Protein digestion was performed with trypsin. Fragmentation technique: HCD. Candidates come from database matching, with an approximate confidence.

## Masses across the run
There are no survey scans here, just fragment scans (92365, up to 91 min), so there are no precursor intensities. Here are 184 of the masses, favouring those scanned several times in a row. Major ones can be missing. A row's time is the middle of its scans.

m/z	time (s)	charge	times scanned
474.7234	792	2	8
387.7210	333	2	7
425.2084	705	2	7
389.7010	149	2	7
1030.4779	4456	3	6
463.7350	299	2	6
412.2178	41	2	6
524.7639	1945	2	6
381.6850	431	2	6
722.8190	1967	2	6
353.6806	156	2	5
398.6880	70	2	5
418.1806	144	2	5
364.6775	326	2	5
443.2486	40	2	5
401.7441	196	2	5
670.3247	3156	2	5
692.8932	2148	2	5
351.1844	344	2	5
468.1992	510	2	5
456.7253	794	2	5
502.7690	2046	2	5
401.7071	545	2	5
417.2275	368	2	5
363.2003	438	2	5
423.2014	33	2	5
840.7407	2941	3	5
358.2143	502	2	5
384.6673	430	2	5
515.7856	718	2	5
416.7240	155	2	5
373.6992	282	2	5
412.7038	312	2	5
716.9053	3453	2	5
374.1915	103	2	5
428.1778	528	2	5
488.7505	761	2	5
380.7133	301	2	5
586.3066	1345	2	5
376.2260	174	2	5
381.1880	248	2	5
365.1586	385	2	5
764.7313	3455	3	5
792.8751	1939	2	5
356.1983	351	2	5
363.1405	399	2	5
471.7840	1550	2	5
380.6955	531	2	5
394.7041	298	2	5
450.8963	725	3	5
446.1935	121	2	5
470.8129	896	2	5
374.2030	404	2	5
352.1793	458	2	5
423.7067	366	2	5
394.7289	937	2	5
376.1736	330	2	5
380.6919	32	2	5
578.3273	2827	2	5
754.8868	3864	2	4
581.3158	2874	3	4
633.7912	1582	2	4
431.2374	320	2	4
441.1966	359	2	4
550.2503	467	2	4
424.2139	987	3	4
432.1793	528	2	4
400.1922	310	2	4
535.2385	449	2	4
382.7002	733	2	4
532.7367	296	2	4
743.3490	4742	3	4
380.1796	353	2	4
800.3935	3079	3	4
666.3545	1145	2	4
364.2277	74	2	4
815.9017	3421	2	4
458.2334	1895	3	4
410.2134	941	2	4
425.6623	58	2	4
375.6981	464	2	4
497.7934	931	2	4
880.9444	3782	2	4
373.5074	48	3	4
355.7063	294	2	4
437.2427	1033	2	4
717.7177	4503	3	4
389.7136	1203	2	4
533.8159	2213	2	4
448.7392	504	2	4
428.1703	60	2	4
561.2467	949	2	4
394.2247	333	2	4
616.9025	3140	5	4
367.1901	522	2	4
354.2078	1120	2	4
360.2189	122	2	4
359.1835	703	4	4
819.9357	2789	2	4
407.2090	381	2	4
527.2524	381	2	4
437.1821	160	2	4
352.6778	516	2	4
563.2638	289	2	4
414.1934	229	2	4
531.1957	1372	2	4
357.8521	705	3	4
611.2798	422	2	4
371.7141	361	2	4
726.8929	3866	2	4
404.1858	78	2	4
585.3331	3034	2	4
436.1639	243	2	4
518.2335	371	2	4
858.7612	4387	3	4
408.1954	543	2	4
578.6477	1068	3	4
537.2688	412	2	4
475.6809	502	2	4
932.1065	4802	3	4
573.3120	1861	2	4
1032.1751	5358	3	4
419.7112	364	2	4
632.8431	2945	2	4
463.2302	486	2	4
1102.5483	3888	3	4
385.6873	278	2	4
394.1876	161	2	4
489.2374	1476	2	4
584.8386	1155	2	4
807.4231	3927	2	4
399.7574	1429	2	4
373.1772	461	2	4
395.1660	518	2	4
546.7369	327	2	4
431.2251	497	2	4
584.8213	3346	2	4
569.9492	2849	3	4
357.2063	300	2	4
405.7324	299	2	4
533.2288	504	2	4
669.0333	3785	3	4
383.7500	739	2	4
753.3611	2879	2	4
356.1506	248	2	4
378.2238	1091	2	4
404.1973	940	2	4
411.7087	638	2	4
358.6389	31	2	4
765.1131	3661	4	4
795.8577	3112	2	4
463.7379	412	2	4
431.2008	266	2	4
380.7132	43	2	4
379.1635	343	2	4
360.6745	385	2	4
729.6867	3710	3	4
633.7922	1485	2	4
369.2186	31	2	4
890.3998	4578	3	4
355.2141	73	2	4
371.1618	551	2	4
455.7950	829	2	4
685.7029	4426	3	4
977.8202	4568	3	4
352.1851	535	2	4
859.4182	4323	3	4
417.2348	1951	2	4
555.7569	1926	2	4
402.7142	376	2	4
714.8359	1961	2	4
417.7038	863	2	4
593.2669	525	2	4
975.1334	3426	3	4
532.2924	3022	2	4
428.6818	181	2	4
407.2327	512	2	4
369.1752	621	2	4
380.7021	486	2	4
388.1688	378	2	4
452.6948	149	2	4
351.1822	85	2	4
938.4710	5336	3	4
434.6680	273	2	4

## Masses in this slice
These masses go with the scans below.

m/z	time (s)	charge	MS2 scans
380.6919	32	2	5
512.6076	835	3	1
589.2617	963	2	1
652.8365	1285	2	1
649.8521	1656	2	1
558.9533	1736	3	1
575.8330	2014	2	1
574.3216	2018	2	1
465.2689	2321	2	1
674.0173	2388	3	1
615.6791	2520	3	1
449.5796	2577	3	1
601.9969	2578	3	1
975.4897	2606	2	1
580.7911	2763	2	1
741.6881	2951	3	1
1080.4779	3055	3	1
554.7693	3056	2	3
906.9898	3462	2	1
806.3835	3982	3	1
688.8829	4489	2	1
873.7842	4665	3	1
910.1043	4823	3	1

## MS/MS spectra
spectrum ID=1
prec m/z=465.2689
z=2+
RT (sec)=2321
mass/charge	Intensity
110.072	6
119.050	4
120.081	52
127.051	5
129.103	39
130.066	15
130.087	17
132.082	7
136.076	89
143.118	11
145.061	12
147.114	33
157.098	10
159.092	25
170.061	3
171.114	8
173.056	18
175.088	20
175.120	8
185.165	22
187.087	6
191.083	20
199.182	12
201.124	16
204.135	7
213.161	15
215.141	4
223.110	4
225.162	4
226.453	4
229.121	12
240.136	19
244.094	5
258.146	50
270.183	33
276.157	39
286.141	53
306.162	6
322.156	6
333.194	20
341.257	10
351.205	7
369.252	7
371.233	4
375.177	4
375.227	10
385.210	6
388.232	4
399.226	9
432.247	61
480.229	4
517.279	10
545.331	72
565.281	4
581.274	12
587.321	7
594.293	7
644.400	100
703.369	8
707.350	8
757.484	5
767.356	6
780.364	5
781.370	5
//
Fragment annotation: 644.400 y6, 545.331 y5, 432.247 y4, 286.141 b3, 258.146 a3, 129.103 y1-H2O, 276.157 y2, 147.114 y1, 270.183 GIV internal, 185.165 IV-CO internal, 173.056 b2, 130.087 y1-NH3, 201.124 VE-CO internal, 213.161 IV internal, 145.061 a2, 229.121 VE internal, 143.118 GI-CO internal, 375.227 y3, 157.098 GV internal, 399.226 LGVE internal, 171.114 GI internal, 369.252 VLGV internal, 385.210 b4, 757.484 y7
Best candidate: DGIVLGVEK
Match probability: 99%
Lower-ranked matches: n/a

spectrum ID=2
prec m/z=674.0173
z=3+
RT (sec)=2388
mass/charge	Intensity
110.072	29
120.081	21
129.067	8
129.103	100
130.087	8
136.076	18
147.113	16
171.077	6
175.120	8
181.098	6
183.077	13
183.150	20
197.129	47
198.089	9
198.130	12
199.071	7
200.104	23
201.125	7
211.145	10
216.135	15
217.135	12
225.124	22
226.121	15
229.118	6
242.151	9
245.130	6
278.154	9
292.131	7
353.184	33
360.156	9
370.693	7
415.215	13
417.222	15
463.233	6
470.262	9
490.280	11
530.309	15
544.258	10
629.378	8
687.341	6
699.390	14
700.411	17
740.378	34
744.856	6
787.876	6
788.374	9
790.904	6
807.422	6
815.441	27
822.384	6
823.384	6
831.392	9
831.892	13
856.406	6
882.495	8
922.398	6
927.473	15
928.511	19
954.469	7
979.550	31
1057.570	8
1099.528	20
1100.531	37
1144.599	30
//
Fragment annotation: 129.103 y1-H2O, 110.072 immonium H, 120.081 immonium F, 136.076 immonium Y, 147.113 y1, 927.473 y8, 130.087 y1-NH3, 201.125 a2, 790.904 y13++, 229.118 b2
Best candidate: IDPIYQFSKPITSHMNK picked at isotope +1
Match probability: 70%
Lower-ranked matches: n/a

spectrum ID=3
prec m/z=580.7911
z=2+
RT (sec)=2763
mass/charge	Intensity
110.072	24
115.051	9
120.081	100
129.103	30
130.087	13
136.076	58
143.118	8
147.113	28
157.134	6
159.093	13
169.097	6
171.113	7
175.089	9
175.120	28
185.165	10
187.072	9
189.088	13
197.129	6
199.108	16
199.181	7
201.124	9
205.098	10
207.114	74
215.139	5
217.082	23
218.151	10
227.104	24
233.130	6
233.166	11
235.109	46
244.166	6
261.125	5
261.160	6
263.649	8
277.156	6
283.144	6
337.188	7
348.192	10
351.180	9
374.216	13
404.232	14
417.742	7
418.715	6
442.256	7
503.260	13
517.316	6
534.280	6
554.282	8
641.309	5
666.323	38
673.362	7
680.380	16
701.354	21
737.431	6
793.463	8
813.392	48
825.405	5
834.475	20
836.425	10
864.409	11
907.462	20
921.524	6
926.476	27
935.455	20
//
Fragment annotation: 120.081 immonium F, 207.114 a2, 136.076 immonium Y, 813.392 y6, 235.109 b2, 666.323 y5, 175.120 y1, 926.476 y7, 503.260 y4, 374.216 y3, 233.166 FL-CO internal, 348.192 b3, 261.160 FL internal
Best candidate: SFLFYEAQR
Match probability: 99%
Lower-ranked matches: n/a

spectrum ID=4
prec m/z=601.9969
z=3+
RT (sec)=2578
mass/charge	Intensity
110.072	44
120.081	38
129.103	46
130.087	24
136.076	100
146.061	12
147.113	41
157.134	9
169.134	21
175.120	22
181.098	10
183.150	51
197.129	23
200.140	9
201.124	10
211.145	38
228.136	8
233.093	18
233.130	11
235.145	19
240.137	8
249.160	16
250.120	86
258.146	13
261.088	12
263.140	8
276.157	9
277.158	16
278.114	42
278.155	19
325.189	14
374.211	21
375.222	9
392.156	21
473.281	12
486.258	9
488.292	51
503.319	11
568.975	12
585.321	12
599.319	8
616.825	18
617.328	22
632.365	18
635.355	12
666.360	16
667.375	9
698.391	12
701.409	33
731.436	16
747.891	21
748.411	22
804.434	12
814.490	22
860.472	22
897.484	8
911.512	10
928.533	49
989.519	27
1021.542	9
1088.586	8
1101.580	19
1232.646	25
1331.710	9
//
Fragment annotation: 136.076 immonium Y, 129.103 y1-H2O, 147.113 y1, 989.519 y8, 1232.646 y11, 130.087 y1-NH3, 197.129 b2, 617.328 PLYVGS internal, 860.472 y7, 747.891 y13++, 169.134 a2, 374.211 PLY internal, 616.825 y11++, 632.365 y5, 666.360 y12++, 731.436 y6, 258.146 y2-H2O, 473.281 b4, 804.434 y14++, 698.391 b7-H2O, 568.975 y15+++, 503.319 y4, 375.222 y3, 1331.710 y12, 486.258 y8-H2O++, 276.157 y2, 1088.586 y9
Best candidate: VPLYVGSVEEVEKVEK
Match probability: 99%
Lower-ranked matches: n/a

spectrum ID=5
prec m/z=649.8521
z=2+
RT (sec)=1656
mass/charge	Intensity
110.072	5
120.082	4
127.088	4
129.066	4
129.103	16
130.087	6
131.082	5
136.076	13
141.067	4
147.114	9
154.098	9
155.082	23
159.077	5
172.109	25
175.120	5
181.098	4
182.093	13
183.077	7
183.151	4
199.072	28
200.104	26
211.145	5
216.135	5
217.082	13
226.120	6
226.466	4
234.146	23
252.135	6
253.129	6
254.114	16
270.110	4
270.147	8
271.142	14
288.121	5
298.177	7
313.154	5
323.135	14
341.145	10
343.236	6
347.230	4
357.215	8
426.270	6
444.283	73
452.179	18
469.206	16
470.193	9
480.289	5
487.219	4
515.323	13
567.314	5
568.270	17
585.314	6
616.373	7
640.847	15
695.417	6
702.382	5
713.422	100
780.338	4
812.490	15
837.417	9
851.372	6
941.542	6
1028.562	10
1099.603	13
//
Fragment annotation: 713.422 y7, 444.283 y4, 199.072 SE-H2O internal, 200.104 b2, 172.109 a2, 234.146 y2, 568.270 b6-H2O, 469.206 b5-H2O, 254.114 b3-NH3, 129.103 y1-H2O, 640.847 prec-H2O++, 812.490 y8, 271.142 b3, 515.323 y5, 1099.603 y11, 182.093 b2-H2O, 217.082 SE internal, 1028.562 y10, 341.145 b4-NH3, 470.193 b5-NH3, 147.114 y1, 837.417 b9-H2O, 270.147 PTA internal, 357.215 y7++, 616.373 y6, 298.177 VPT internal, 183.077 b2-NH3, 426.270 y4-H2O, 252.135 PTA-H2O internal, 695.417 y7-H2O, 941.542 y9, 253.129 b3-H2O, 130.087 y1-NH3, 567.314 PTAPLS internal, 216.135 y2-H2O, 131.082 AS-CO internal, 159.077 AS internal, 211.145 PL internal, 288.121 ASE internal, 270.110 ASE-H2O internal, 183.151 PL-CO internal, 487.219 b5, 347.230 y3, 141.067 AS-H2O internal
Best candidate: QAASEVPTAPLSK
Match probability: 99%
Lower-ranked matches: n/a

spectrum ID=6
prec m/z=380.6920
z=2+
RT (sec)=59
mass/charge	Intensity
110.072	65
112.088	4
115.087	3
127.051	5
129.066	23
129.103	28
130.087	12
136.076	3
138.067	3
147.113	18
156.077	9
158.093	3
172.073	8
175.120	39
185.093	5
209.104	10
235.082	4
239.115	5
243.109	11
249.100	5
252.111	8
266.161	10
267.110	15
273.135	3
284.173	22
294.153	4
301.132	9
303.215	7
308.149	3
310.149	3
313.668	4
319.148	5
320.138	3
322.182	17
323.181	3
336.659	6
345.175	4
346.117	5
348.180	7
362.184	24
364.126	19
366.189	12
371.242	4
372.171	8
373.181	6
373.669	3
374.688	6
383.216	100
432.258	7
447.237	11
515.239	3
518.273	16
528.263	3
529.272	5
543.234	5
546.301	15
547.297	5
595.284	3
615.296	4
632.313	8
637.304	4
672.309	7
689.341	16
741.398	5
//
Fragment annotation: 110.072 immonium H, 129.103 y1-H2O, 129.066 b2, 284.173 y2, 147.113 y1, 518.273 y4, 689.341 y6, 130.087 y1-NH3, 447.237 y3, 243.109 b3, 266.161 y2-H2O, 372.171 AYH internal, 632.313 y5, 672.309 y6-NH3, 336.659 y6-NH3++, 345.175 y6++, 615.296 y5-NH3, 308.149 y5-NH3++, 136.076 immonium Y
Best candidate: AGNAYHK
Match probability: 99%
Lower-ranked matches: n/a

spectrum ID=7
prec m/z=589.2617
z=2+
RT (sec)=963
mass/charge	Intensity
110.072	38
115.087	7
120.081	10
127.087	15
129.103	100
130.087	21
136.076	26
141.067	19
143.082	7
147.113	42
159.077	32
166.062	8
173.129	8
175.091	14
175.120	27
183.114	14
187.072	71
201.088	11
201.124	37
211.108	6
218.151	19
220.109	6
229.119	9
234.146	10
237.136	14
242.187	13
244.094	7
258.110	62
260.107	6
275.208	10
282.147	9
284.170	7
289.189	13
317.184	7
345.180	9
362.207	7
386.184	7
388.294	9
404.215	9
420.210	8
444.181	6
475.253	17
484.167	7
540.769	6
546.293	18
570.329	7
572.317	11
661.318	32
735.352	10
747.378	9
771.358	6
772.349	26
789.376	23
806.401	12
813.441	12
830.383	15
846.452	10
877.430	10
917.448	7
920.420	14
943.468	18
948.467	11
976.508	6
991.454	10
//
Fragment annotation: 129.103 y1-H2O, 187.072 b2, 258.110 b3, 147.113 y1, 201.124 y2-NH3, 159.077 a2, 661.318 y7, 772.349 y8-NH3, 789.376 y8, 130.087 y1-NH3, 218.151 y2, 546.293 y6, 475.253 y5, 920.420 y9, 289.189 y3, 201.088 EA internal, 991.454 y10, 404.215 y4, 143.082 AA internal, 115.087 AA-CO internal, 244.094 QD internal, 386.184 y8-H2O++, 260.107 MQ internal
Best candidate: GEAMQDAADAAK
Match probability: 99%
Lower-ranked matches: n/a
Likely interfering peptide: EVAAASEVSGEK (2+, m/z 588.79): 229.119 b2, 420.210 y4, 735.352 y7, 877.430 y9, 948.467 y10

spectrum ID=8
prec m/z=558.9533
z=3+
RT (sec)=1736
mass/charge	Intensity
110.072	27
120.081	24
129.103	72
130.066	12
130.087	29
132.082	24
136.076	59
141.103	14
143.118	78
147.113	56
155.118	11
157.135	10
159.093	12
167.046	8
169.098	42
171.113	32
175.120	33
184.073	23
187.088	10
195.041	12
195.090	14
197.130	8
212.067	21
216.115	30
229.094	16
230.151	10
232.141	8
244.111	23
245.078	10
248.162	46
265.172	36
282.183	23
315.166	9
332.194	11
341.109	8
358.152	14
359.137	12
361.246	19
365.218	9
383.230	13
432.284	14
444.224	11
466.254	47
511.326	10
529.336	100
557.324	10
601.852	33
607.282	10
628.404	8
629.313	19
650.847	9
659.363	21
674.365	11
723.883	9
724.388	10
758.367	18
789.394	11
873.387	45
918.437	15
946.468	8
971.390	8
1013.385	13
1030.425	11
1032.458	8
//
Fragment annotation: 529.336 y5, 129.103 y1-H2O, 136.076 immonium Y, 147.113 y1, 248.162 y2, 265.172 y5++, 601.852 y11++, 130.087 y1-NH3, 282.183 PAL internal, 659.363 y12++, 212.067 b2-NH3, 361.246 y3, 229.094 b2, 432.284 y4, 383.230 PALT internal, 1030.425 b9-NH3, 230.151 y2-H2O, 724.388 y13++ isotope, 511.326 y5-H2O, 723.883 y13++, 365.218 PAVP internal, 650.847 y12-NH3++, 341.109 b3-NH3, 628.404 y6
Best candidate: NNEDYRSPAVPALTK
Match probability: 99%
Lower-ranked matches: n/a

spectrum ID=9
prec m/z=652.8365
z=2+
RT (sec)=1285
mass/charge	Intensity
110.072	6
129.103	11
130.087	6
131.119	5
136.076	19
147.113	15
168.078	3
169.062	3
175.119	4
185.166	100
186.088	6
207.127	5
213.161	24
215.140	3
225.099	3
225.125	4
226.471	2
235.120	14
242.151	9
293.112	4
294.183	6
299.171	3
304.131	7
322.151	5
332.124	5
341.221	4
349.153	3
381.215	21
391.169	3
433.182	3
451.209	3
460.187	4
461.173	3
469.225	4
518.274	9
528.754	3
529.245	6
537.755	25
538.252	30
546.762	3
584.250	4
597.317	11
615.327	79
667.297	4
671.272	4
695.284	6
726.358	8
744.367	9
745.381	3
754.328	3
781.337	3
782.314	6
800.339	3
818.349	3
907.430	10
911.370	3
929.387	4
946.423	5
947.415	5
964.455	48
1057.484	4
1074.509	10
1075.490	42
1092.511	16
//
Fragment annotation: 185.166 a2, 615.327 y5, 964.455 y8, 1075.490 y9-NH3, 538.252 y9-NH3++, 537.755 y9-H2O++, 213.161 b2, 381.215 y3, 136.076 immonium Y, 1092.511 y9, 147.113 y1, 235.120 PH internal, 597.317 y5-H2O, 129.103 y1-H2O, 1074.509 y9-H2O, 907.430 y7, 242.151 IQ internal, 518.274 y4, 744.367 y6, 726.358 y6-H2O, 186.088 QG internal, 294.183 y2, 110.072 immonium H, 130.087 y1-NH3, 322.151 PHS internal, 293.112 YE internal, 341.221 b3, 546.762 y9++, 299.171 IQG internal, 225.099 HS internal, 349.153 QGY internal
Best candidate: VIQGYEPHSFK
Match probability: 99%
Lower-ranked matches: n/a

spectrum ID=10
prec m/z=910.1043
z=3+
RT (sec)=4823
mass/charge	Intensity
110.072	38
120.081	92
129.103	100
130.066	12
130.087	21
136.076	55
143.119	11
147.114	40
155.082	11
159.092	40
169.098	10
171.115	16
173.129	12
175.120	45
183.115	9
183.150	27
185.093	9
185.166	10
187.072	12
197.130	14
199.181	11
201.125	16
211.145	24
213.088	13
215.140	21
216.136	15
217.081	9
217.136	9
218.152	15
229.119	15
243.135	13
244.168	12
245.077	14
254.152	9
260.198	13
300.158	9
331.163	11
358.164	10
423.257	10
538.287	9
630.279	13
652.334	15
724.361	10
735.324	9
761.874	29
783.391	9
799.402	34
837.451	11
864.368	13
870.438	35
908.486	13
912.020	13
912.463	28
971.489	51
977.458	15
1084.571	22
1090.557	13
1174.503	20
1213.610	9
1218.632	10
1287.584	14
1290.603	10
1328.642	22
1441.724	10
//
Fragment annotation: 129.103 y1-H2O, 120.081 immonium F, 136.076 immonium Y, 971.489 y8, 147.114 y1, 870.438 y7, 799.402 y6, 1328.642 y11, 1084.571 y9, 130.087 y1-NH3, 215.140 LT internal, 1174.503 b11, 201.125 LD-CO internal, 652.334 y5, 229.119 LD internal, 216.136 b2, 245.077 DE internal, 197.130 LT-H2O internal, 1287.584 b12, 260.198 y2, 213.088 DP internal, 630.279 b6, 243.135 EL internal, 331.163 b3, 358.164 LDE internal, 423.257 y3, 1441.724 y12, 185.093 PS internal, 1213.610 y10, 538.287 y4, 217.081 DE-CO internal
Best candidate: SKDPSDGTEQELLDELTAFNDYLK
Match probability: 90%
Lower-ranked matches: n/a

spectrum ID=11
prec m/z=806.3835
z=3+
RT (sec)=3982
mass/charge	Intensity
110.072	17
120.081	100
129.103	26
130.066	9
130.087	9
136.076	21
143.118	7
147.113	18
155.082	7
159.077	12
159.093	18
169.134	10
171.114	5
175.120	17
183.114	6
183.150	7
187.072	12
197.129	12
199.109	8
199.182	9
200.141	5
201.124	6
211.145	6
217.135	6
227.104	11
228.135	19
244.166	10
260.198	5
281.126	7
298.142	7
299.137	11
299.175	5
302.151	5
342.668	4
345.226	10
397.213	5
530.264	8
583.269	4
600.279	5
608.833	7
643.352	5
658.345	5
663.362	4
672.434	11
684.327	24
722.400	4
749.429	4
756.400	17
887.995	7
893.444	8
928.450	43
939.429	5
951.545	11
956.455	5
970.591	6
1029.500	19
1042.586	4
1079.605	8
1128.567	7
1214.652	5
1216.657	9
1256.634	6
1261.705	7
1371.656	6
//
Fragment annotation: 120.081 immonium F, 928.450 y8, 684.327 y6, 1029.500 y9, 175.120 y1, 110.072 immonium H, 159.077 a2, 187.072 b2, 299.137 PSN internal, 530.264 PGFLD internal, 893.444 y16++, 281.126 PSN-H2O internal, 1128.567 y10, 1371.656 y12, 1256.634 y11, 600.279 PSNPGF internal, 302.151 PGF internal, 342.668 y6++
Best candidate: DAFPSNPGFLDQVTPFPSHMGR
Match probability: 90%
Lower-ranked matches: n/a

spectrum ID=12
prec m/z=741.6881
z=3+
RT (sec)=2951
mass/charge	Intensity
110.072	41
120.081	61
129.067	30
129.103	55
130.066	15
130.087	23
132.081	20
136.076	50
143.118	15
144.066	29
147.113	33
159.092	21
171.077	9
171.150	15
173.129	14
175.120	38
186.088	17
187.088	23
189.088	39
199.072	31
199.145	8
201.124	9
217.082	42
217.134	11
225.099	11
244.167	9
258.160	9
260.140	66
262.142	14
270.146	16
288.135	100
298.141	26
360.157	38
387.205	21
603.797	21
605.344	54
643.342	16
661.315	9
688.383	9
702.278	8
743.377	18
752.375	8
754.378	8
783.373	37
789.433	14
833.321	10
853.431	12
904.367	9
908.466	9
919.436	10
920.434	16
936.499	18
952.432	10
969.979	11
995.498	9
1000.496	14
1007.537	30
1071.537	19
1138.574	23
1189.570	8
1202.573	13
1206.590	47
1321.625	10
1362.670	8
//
Fragment annotation: 288.135 b2, 260.140 a2, 120.081 immonium F, 129.103 y1-H2O, 1206.590 y11, 110.072 immonium H, 360.157 DPF internal, 783.373 y14++, 147.113 y1, 130.087 y1-NH3, 159.092 immonium W, 387.205 b3, 603.797 y11++, 643.342 y6, 262.142 y2, 1321.625 y12, 995.498 y9, 908.466 y8, 661.315 y12++, 754.378 y7-NH3, 1189.570 y11-NH3
Best candidate: TWVVGDPFDPNSHQGPQVDK
Match probability: 99%
Lower-ranked matches: n/a

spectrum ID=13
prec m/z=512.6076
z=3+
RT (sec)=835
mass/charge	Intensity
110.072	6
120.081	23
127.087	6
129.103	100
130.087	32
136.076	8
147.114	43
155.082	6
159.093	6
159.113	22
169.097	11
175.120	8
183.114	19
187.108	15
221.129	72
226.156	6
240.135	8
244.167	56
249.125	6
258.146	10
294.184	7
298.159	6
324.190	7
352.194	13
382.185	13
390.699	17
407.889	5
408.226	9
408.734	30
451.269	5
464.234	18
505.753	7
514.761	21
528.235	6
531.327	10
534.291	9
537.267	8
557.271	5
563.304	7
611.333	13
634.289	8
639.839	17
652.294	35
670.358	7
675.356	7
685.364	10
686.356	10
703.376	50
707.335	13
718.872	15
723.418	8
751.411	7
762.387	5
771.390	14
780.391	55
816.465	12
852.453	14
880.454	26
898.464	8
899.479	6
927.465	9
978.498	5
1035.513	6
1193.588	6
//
Fragment annotation: 129.103 y1-H2O, 244.167 y2, 147.114 y1, 130.087 y1-NH3, 159.113 a2, 639.839 y13++, 718.872 y15++, 187.108 b2, 771.390 y7, 611.333 y12++, 169.097 b2-H2O, 686.356 b15-H2O++, 258.146 b3, 534.291 y10++, 240.135 b3-H2O, 675.356 y14++, 899.479 y8, 226.156 y2-H2O, 528.235 PETAE internal, 451.269 PGPAK internal
Best candidate: VSAGPGPAKPETAEPK
Match probability: 99%
Lower-ranked matches: n/a

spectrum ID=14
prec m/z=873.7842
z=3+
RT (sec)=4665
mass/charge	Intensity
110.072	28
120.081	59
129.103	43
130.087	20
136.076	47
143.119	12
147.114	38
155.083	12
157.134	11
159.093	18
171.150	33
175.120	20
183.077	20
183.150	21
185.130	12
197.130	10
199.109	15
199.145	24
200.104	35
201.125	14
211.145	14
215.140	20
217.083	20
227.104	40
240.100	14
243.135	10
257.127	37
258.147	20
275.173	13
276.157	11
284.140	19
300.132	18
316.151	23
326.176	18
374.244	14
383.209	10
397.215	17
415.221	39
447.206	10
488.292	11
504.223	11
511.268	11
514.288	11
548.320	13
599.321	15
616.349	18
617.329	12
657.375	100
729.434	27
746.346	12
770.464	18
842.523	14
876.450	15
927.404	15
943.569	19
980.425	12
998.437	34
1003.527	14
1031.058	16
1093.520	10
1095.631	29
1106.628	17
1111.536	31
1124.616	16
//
Fragment annotation: 657.375 y5, 129.103 y1-H2O, 415.221 TEAL internal, 147.114 y1, 998.437 b10, 1111.536 b11, 1095.631 y9, 130.087 y1-NH3, 258.147 y2-NH3, 770.464 y6, 326.176 PEV internal, 159.093 immonium W, 927.404 b9, 374.244 y3, 275.173 y2, 548.320 y9++, 980.425 b10-H2O, 143.119 a2, 511.268 PWVQ internal, 383.209 PWV internal, 1093.520 b11-H2O
Best candidate: IGPDQDATEALLANDPEVLPWVQK
Match probability: 90%
Lower-ranked matches: n/a

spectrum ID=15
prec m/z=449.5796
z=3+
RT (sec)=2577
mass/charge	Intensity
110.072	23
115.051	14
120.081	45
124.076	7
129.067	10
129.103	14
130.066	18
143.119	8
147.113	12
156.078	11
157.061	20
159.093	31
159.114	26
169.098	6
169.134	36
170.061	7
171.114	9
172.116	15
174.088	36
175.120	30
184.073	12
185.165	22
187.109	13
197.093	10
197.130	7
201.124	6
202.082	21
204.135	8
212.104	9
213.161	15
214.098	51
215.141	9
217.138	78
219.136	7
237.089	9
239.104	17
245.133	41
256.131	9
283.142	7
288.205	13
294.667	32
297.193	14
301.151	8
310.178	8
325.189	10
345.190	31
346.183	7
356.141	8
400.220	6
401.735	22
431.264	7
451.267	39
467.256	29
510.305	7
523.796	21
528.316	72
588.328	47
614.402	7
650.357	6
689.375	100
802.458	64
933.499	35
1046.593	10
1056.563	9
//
Fragment annotation: 689.375 y5, 217.138 LM-CO internal, 802.458 y6, 588.328 y4, 245.133 LM internal, 451.267 y3, 174.088 a2, 933.499 y7, 294.667 y4++, 345.190 y5++, 175.120 y1, 467.256 y7++, 159.114 SV-CO internal, 110.072 immonium H, 185.165 VL-CO internal, 401.735 y6++, 202.082 b2, 523.796 y8++, 213.161 VL internal, 187.109 SV internal, 288.205 y2, 184.073 b2-H2O, 1046.593 y8, 215.141 IT internal, 301.151 b3, 283.142 b3-H2O, 197.130 IT-H2O internal, 346.183 MIT internal, 169.098 SV-H2O internal
Best candidate: NSVLMITHYLR
Match probability: 99%
Lower-ranked matches: n/a

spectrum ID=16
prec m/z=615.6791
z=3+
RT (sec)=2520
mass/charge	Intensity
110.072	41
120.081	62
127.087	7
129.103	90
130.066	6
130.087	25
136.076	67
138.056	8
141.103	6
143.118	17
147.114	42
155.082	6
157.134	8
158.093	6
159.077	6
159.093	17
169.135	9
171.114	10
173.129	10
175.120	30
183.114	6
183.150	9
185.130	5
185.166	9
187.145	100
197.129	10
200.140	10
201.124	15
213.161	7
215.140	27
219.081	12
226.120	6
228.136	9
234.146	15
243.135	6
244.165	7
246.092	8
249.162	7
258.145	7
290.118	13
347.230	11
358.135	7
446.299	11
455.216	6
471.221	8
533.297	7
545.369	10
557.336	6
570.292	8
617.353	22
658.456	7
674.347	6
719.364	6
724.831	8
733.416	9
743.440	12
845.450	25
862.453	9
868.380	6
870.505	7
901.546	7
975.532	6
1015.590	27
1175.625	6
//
Fragment annotation: 129.103 y1-H2O, 147.114 y1, 130.087 y1-NH3, 733.416 y6, 862.453 y7, 258.145 y2-H2O, 870.505 b8, 533.297 y4, 975.532 y8, 130.066 y2-NH3++, 557.336 b5, 1175.625 y10
Best candidate: KVESLIAELETVKEEK
Match probability: 90%
Lower-ranked matches: n/a

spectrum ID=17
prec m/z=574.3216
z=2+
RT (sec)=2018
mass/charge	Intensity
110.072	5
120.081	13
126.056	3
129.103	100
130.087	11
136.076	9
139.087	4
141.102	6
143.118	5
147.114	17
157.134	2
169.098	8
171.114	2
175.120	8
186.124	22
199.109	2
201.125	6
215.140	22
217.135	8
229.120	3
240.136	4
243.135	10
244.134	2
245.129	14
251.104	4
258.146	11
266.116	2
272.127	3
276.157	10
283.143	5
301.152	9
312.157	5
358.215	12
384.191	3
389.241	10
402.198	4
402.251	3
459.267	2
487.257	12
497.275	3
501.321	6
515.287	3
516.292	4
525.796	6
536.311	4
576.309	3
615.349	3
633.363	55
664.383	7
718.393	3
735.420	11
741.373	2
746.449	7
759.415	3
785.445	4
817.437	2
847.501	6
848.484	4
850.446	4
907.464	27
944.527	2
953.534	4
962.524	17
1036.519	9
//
Fragment annotation: 129.103 y1-H2O, 633.363 y5, 186.124 b2, 962.524 y8, 147.114 y1, 120.081 immonium F, 358.215 IPF internal, 487.257 PFLE internal, 258.146 b5++, 130.087 y1-NH3, 389.241 y3, 276.157 y2, 301.152 b3, 169.098 b2-NH3, 746.449 y6, 847.501 y7, 283.143 b3-H2O, 536.311 y4, 402.198 b4, 615.349 y5-H2O, 497.275 b5-H2O, 759.415 b7, 515.287 b5, 384.191 b4-H2O
Best candidate: GKDTIPFLEK
Match probability: 99%
Lower-ranked matches: n/a

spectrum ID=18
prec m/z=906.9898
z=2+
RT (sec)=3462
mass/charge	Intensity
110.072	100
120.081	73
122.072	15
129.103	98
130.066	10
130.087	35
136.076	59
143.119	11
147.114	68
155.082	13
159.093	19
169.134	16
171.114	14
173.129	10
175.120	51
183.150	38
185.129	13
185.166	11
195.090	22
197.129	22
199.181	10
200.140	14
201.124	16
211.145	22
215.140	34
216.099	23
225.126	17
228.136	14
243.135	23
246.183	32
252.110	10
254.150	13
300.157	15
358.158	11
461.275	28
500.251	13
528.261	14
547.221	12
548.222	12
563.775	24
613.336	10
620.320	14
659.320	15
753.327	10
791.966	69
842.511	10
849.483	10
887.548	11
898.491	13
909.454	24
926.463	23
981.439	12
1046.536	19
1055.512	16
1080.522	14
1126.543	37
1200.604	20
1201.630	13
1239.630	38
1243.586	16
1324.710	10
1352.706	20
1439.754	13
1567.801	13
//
Fragment annotation: 129.103 y1-H2O, 791.966 y14++, 147.114 y1, 1239.630 b11, 1126.543 b10, 130.087 y1-NH3, 246.183 y2, 461.275 y4, 563.775 b10++, 926.463 b8, 1352.706 b12, 1055.512 b9, 620.320 b11++, 528.261 b9++, 898.491 prec-NH3++, 1567.801 b14, 500.251 b4, 1439.754 b13, 1324.710 a12, 613.336 b5, 849.483 y15++
Best candidate: DDLRLPTDEALLSQVK
Match probability: 99%
Lower-ranked matches: n/a

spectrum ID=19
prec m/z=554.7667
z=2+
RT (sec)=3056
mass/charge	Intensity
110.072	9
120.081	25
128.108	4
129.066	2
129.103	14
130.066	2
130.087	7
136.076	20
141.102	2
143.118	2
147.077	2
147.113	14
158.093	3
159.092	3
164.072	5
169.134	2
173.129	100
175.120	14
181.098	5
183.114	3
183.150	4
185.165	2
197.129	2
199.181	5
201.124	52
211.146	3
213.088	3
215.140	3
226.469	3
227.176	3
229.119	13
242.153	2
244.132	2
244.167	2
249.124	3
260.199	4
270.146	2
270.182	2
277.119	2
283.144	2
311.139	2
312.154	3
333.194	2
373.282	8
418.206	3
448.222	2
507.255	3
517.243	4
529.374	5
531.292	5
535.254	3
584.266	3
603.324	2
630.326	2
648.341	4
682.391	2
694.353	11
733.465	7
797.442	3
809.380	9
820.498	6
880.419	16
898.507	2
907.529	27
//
Fragment annotation: 201.124 a2, 136.076 immonium Y, 880.419 y7, 175.120 y1, 229.119 b2, 694.353 y5, 809.380 y6, 531.292 y4, 418.206 y3, 158.093 y1-NH3
Best candidate: DLADYLQDR
Match probability: 99%
Lower-ranked matches: n/a
Likely interfering peptide: SISSGFGVLLK (2+, m/z 554.32): 147.113 y1, 260.199 y2, 373.282 y3, 529.374 y5, 733.465 y7, 820.498 y8, 907.529 y9

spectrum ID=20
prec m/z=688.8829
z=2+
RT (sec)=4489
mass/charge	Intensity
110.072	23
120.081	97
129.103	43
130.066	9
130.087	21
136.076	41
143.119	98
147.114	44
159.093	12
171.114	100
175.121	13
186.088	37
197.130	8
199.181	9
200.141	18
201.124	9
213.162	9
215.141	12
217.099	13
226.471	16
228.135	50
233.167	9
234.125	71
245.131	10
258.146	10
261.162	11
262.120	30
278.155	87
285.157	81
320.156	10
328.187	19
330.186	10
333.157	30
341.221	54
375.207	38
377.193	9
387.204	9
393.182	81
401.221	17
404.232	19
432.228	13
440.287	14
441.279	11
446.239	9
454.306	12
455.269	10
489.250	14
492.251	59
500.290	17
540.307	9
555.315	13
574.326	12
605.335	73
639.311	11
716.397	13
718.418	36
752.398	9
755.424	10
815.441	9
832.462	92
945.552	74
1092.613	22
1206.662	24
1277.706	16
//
Fragment annotation: 171.114 b2, 143.119 a2, 120.081 immonium F, 832.462 y7, 278.155 y2, 393.182 y3, 285.157 b3, 945.552 y8, 605.335 y5, 234.125 NF-CO internal, 492.251 y4, 341.221 LNI internal, 228.135 LN internal, 147.114 y1, 129.103 y1-H2O, 375.207 NFL internal, 186.088 AN internal, 718.418 y6, 333.157 ANF internal, 262.120 NF internal, 1206.662 y10, 1092.613 y9, 130.087 y1-NH3, 404.232 a4, 328.187 LVD internal, 200.141 LN-CO internal, 1277.706 y11, 440.287 NILV internal, 489.250 NFLN internal, 432.228 b4, 454.306 LNIL internal, 261.162 FL internal, 446.239 ANFL internal, 213.162 LV internal, 233.167 FL-CO internal, 815.441 y7-NH3
Best candidate: VANFLNILVDMK
Match probability: 99%
Lower-ranked matches: n/a

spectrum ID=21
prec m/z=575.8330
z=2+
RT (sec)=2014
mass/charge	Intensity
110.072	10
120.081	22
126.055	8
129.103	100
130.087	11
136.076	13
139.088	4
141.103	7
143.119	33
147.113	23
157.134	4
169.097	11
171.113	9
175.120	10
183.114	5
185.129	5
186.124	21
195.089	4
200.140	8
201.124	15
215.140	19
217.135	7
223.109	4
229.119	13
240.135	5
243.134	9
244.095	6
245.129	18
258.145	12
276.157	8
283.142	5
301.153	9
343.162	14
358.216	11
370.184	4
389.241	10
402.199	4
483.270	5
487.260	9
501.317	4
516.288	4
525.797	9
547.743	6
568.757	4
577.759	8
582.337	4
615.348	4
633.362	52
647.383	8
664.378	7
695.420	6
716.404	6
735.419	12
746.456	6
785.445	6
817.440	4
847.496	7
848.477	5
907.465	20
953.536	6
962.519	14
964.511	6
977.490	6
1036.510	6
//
Fragment annotation: 129.103 y1-H2O, 633.362 y5, 147.113 y1, 120.081 immonium F, 186.124 b2, 962.519 y8, 258.145 b5++, 130.087 y1-NH3, 358.216 IPF internal, 169.097 b2-NH3, 389.241 y3, 301.153 b3, 487.260 PFLE internal, 276.157 y2, 847.496 y7, 283.142 b3-H2O, 615.348 y5-H2O, 402.199 b4
Best candidate: GKDTIPFLEK picked at isotope +3
Match probability: 90%
Lower-ranked matches: n/a

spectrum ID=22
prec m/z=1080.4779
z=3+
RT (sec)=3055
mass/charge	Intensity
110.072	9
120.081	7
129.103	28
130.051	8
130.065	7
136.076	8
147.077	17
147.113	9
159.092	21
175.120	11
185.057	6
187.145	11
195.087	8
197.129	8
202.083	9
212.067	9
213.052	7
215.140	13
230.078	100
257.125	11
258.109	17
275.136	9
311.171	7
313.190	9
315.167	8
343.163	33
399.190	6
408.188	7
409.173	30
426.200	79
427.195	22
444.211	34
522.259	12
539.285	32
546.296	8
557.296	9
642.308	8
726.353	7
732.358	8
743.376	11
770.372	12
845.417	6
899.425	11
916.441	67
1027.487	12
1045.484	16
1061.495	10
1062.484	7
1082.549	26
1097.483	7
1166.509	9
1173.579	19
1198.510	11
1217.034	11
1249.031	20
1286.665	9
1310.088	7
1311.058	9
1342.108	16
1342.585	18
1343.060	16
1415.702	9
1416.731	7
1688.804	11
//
Fragment annotation: 230.078 b2, 426.200 b4-H2O, 916.441 y8, 444.211 b4, 343.163 b3, 539.285 b5-H2O, 159.092 immonium W, 1249.031 y22++, 1173.579 y10, 258.109 y2-NH3, 147.077 y1, 1045.484 y9, 215.140 LT internal, 743.376 b6, 1198.510 y21++, 1688.804 y15, 187.145 LT-CO internal, 257.125 y2-H2O, 1217.034 y22-CH4SO++, 1286.665 y11, 212.067 b2-H2O, 313.190 PSK internal, 1415.702 y12, 1166.509 y21-CH4SO++, 275.136 y2, 202.083 a2, 557.296 b5, 197.129 LT-H2O internal, 732.358 y6, 130.051 y1-NH3, 642.308 PSKAEE internal, 315.167 a3, 1310.088 b23-NH3++, 213.052 b2-NH3, 726.353 b6-NH3, 1097.483 y19++
Best candidate: DNLTLWTSDM[+15.9949]QDDGTDEIKEPSKAEEQQ
Match probability: 99%
Lower-ranked matches: n/a

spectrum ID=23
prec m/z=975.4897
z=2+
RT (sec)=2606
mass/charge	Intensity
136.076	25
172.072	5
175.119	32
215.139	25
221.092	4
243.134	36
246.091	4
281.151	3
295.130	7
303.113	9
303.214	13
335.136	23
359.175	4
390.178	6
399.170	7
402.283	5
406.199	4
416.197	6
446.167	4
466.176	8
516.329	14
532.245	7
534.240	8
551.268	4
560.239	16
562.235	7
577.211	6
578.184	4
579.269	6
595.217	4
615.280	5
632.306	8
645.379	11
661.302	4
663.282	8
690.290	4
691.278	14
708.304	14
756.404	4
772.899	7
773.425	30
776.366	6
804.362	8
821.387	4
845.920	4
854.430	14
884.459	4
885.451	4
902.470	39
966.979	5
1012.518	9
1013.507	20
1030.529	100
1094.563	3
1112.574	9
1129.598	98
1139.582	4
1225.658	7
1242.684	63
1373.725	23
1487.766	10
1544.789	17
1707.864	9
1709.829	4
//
Fragment annotation: 1030.529 y8, 1129.598 y9, 1242.684 y10, 902.470 y7, 243.134 b2, 175.119 y1, 773.425 y6, 215.139 a2, 136.076 immonium Y, 1373.725 y11, 335.136 YGN internal, 1013.507 y8-NH3, 1544.789 y13, 560.239 b5-NH3, 708.304 b6, 516.329 y4, 691.278 b6-NH3, 854.430 y14++, 303.214 y2, 1487.766 y12, 1012.518 y8-H2O, 303.113 GNM internal, 1707.864 y14, 1112.574 y9-NH3, 804.362 b7-NH3, 466.176 YGNM internal, 772.899 y13++, 1225.658 y10-NH3, 416.197 GNML internal, 402.283 y3, 966.979 prec-NH3++, 172.072 GN internal, 885.451 y7-NH3, 821.387 b7, 884.459 y7-H2O, 359.175 NML internal, 845.920 y14-NH3++, 756.404 y6-NH3, 690.290 b6-H2O, 221.092 YG internal, 246.091 NM internal, 406.199 b3
Best candidate: LEYGNMLVQEQENVKR
Match probability: 99%
Lower-ranked matches: n/a

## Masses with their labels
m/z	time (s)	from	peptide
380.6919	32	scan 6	AGNAYHK
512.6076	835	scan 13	VSAGPGPAKPETAEPK
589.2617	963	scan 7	GEAMQDAADAAK
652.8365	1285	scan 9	VIQGYEPHSFK
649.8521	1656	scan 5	QAASEVPTAPLSK
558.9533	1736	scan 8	NNEDYRSPAVPALTK
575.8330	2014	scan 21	GKDTIPFLEK picked at isotope +3
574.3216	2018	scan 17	GKDTIPFLEK
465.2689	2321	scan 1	DGIVLGVEK
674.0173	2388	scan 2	IDPIYQFSKPITSHMNK picked at isotope +1 (uncertain)
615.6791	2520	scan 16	KVESLIAELETVKEEK
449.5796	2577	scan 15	NSVLMITHYLR
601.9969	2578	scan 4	VPLYVGSVEEVEKVEK
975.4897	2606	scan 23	LEYGNMLVQEQENVKR
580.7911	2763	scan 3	SFLFYEAQR
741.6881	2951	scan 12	TWVVGDPFDPNSHQGPQVDK
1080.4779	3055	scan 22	DNLTLWTSDM[+15.9949]QDDGTDEIKEPSKAEEQQ
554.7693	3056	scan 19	DLADYLQDR
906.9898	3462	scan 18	DDLRLPTDEALLSQVK
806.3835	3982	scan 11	DAFPSNPGFLDQVTPFPSHMGR
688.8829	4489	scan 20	VANFLNILVDMK
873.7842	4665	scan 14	IGPDQDATEALLANDPEVLPWVQK
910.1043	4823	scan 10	SKDPSDGTEQELLDELTAFNDYLK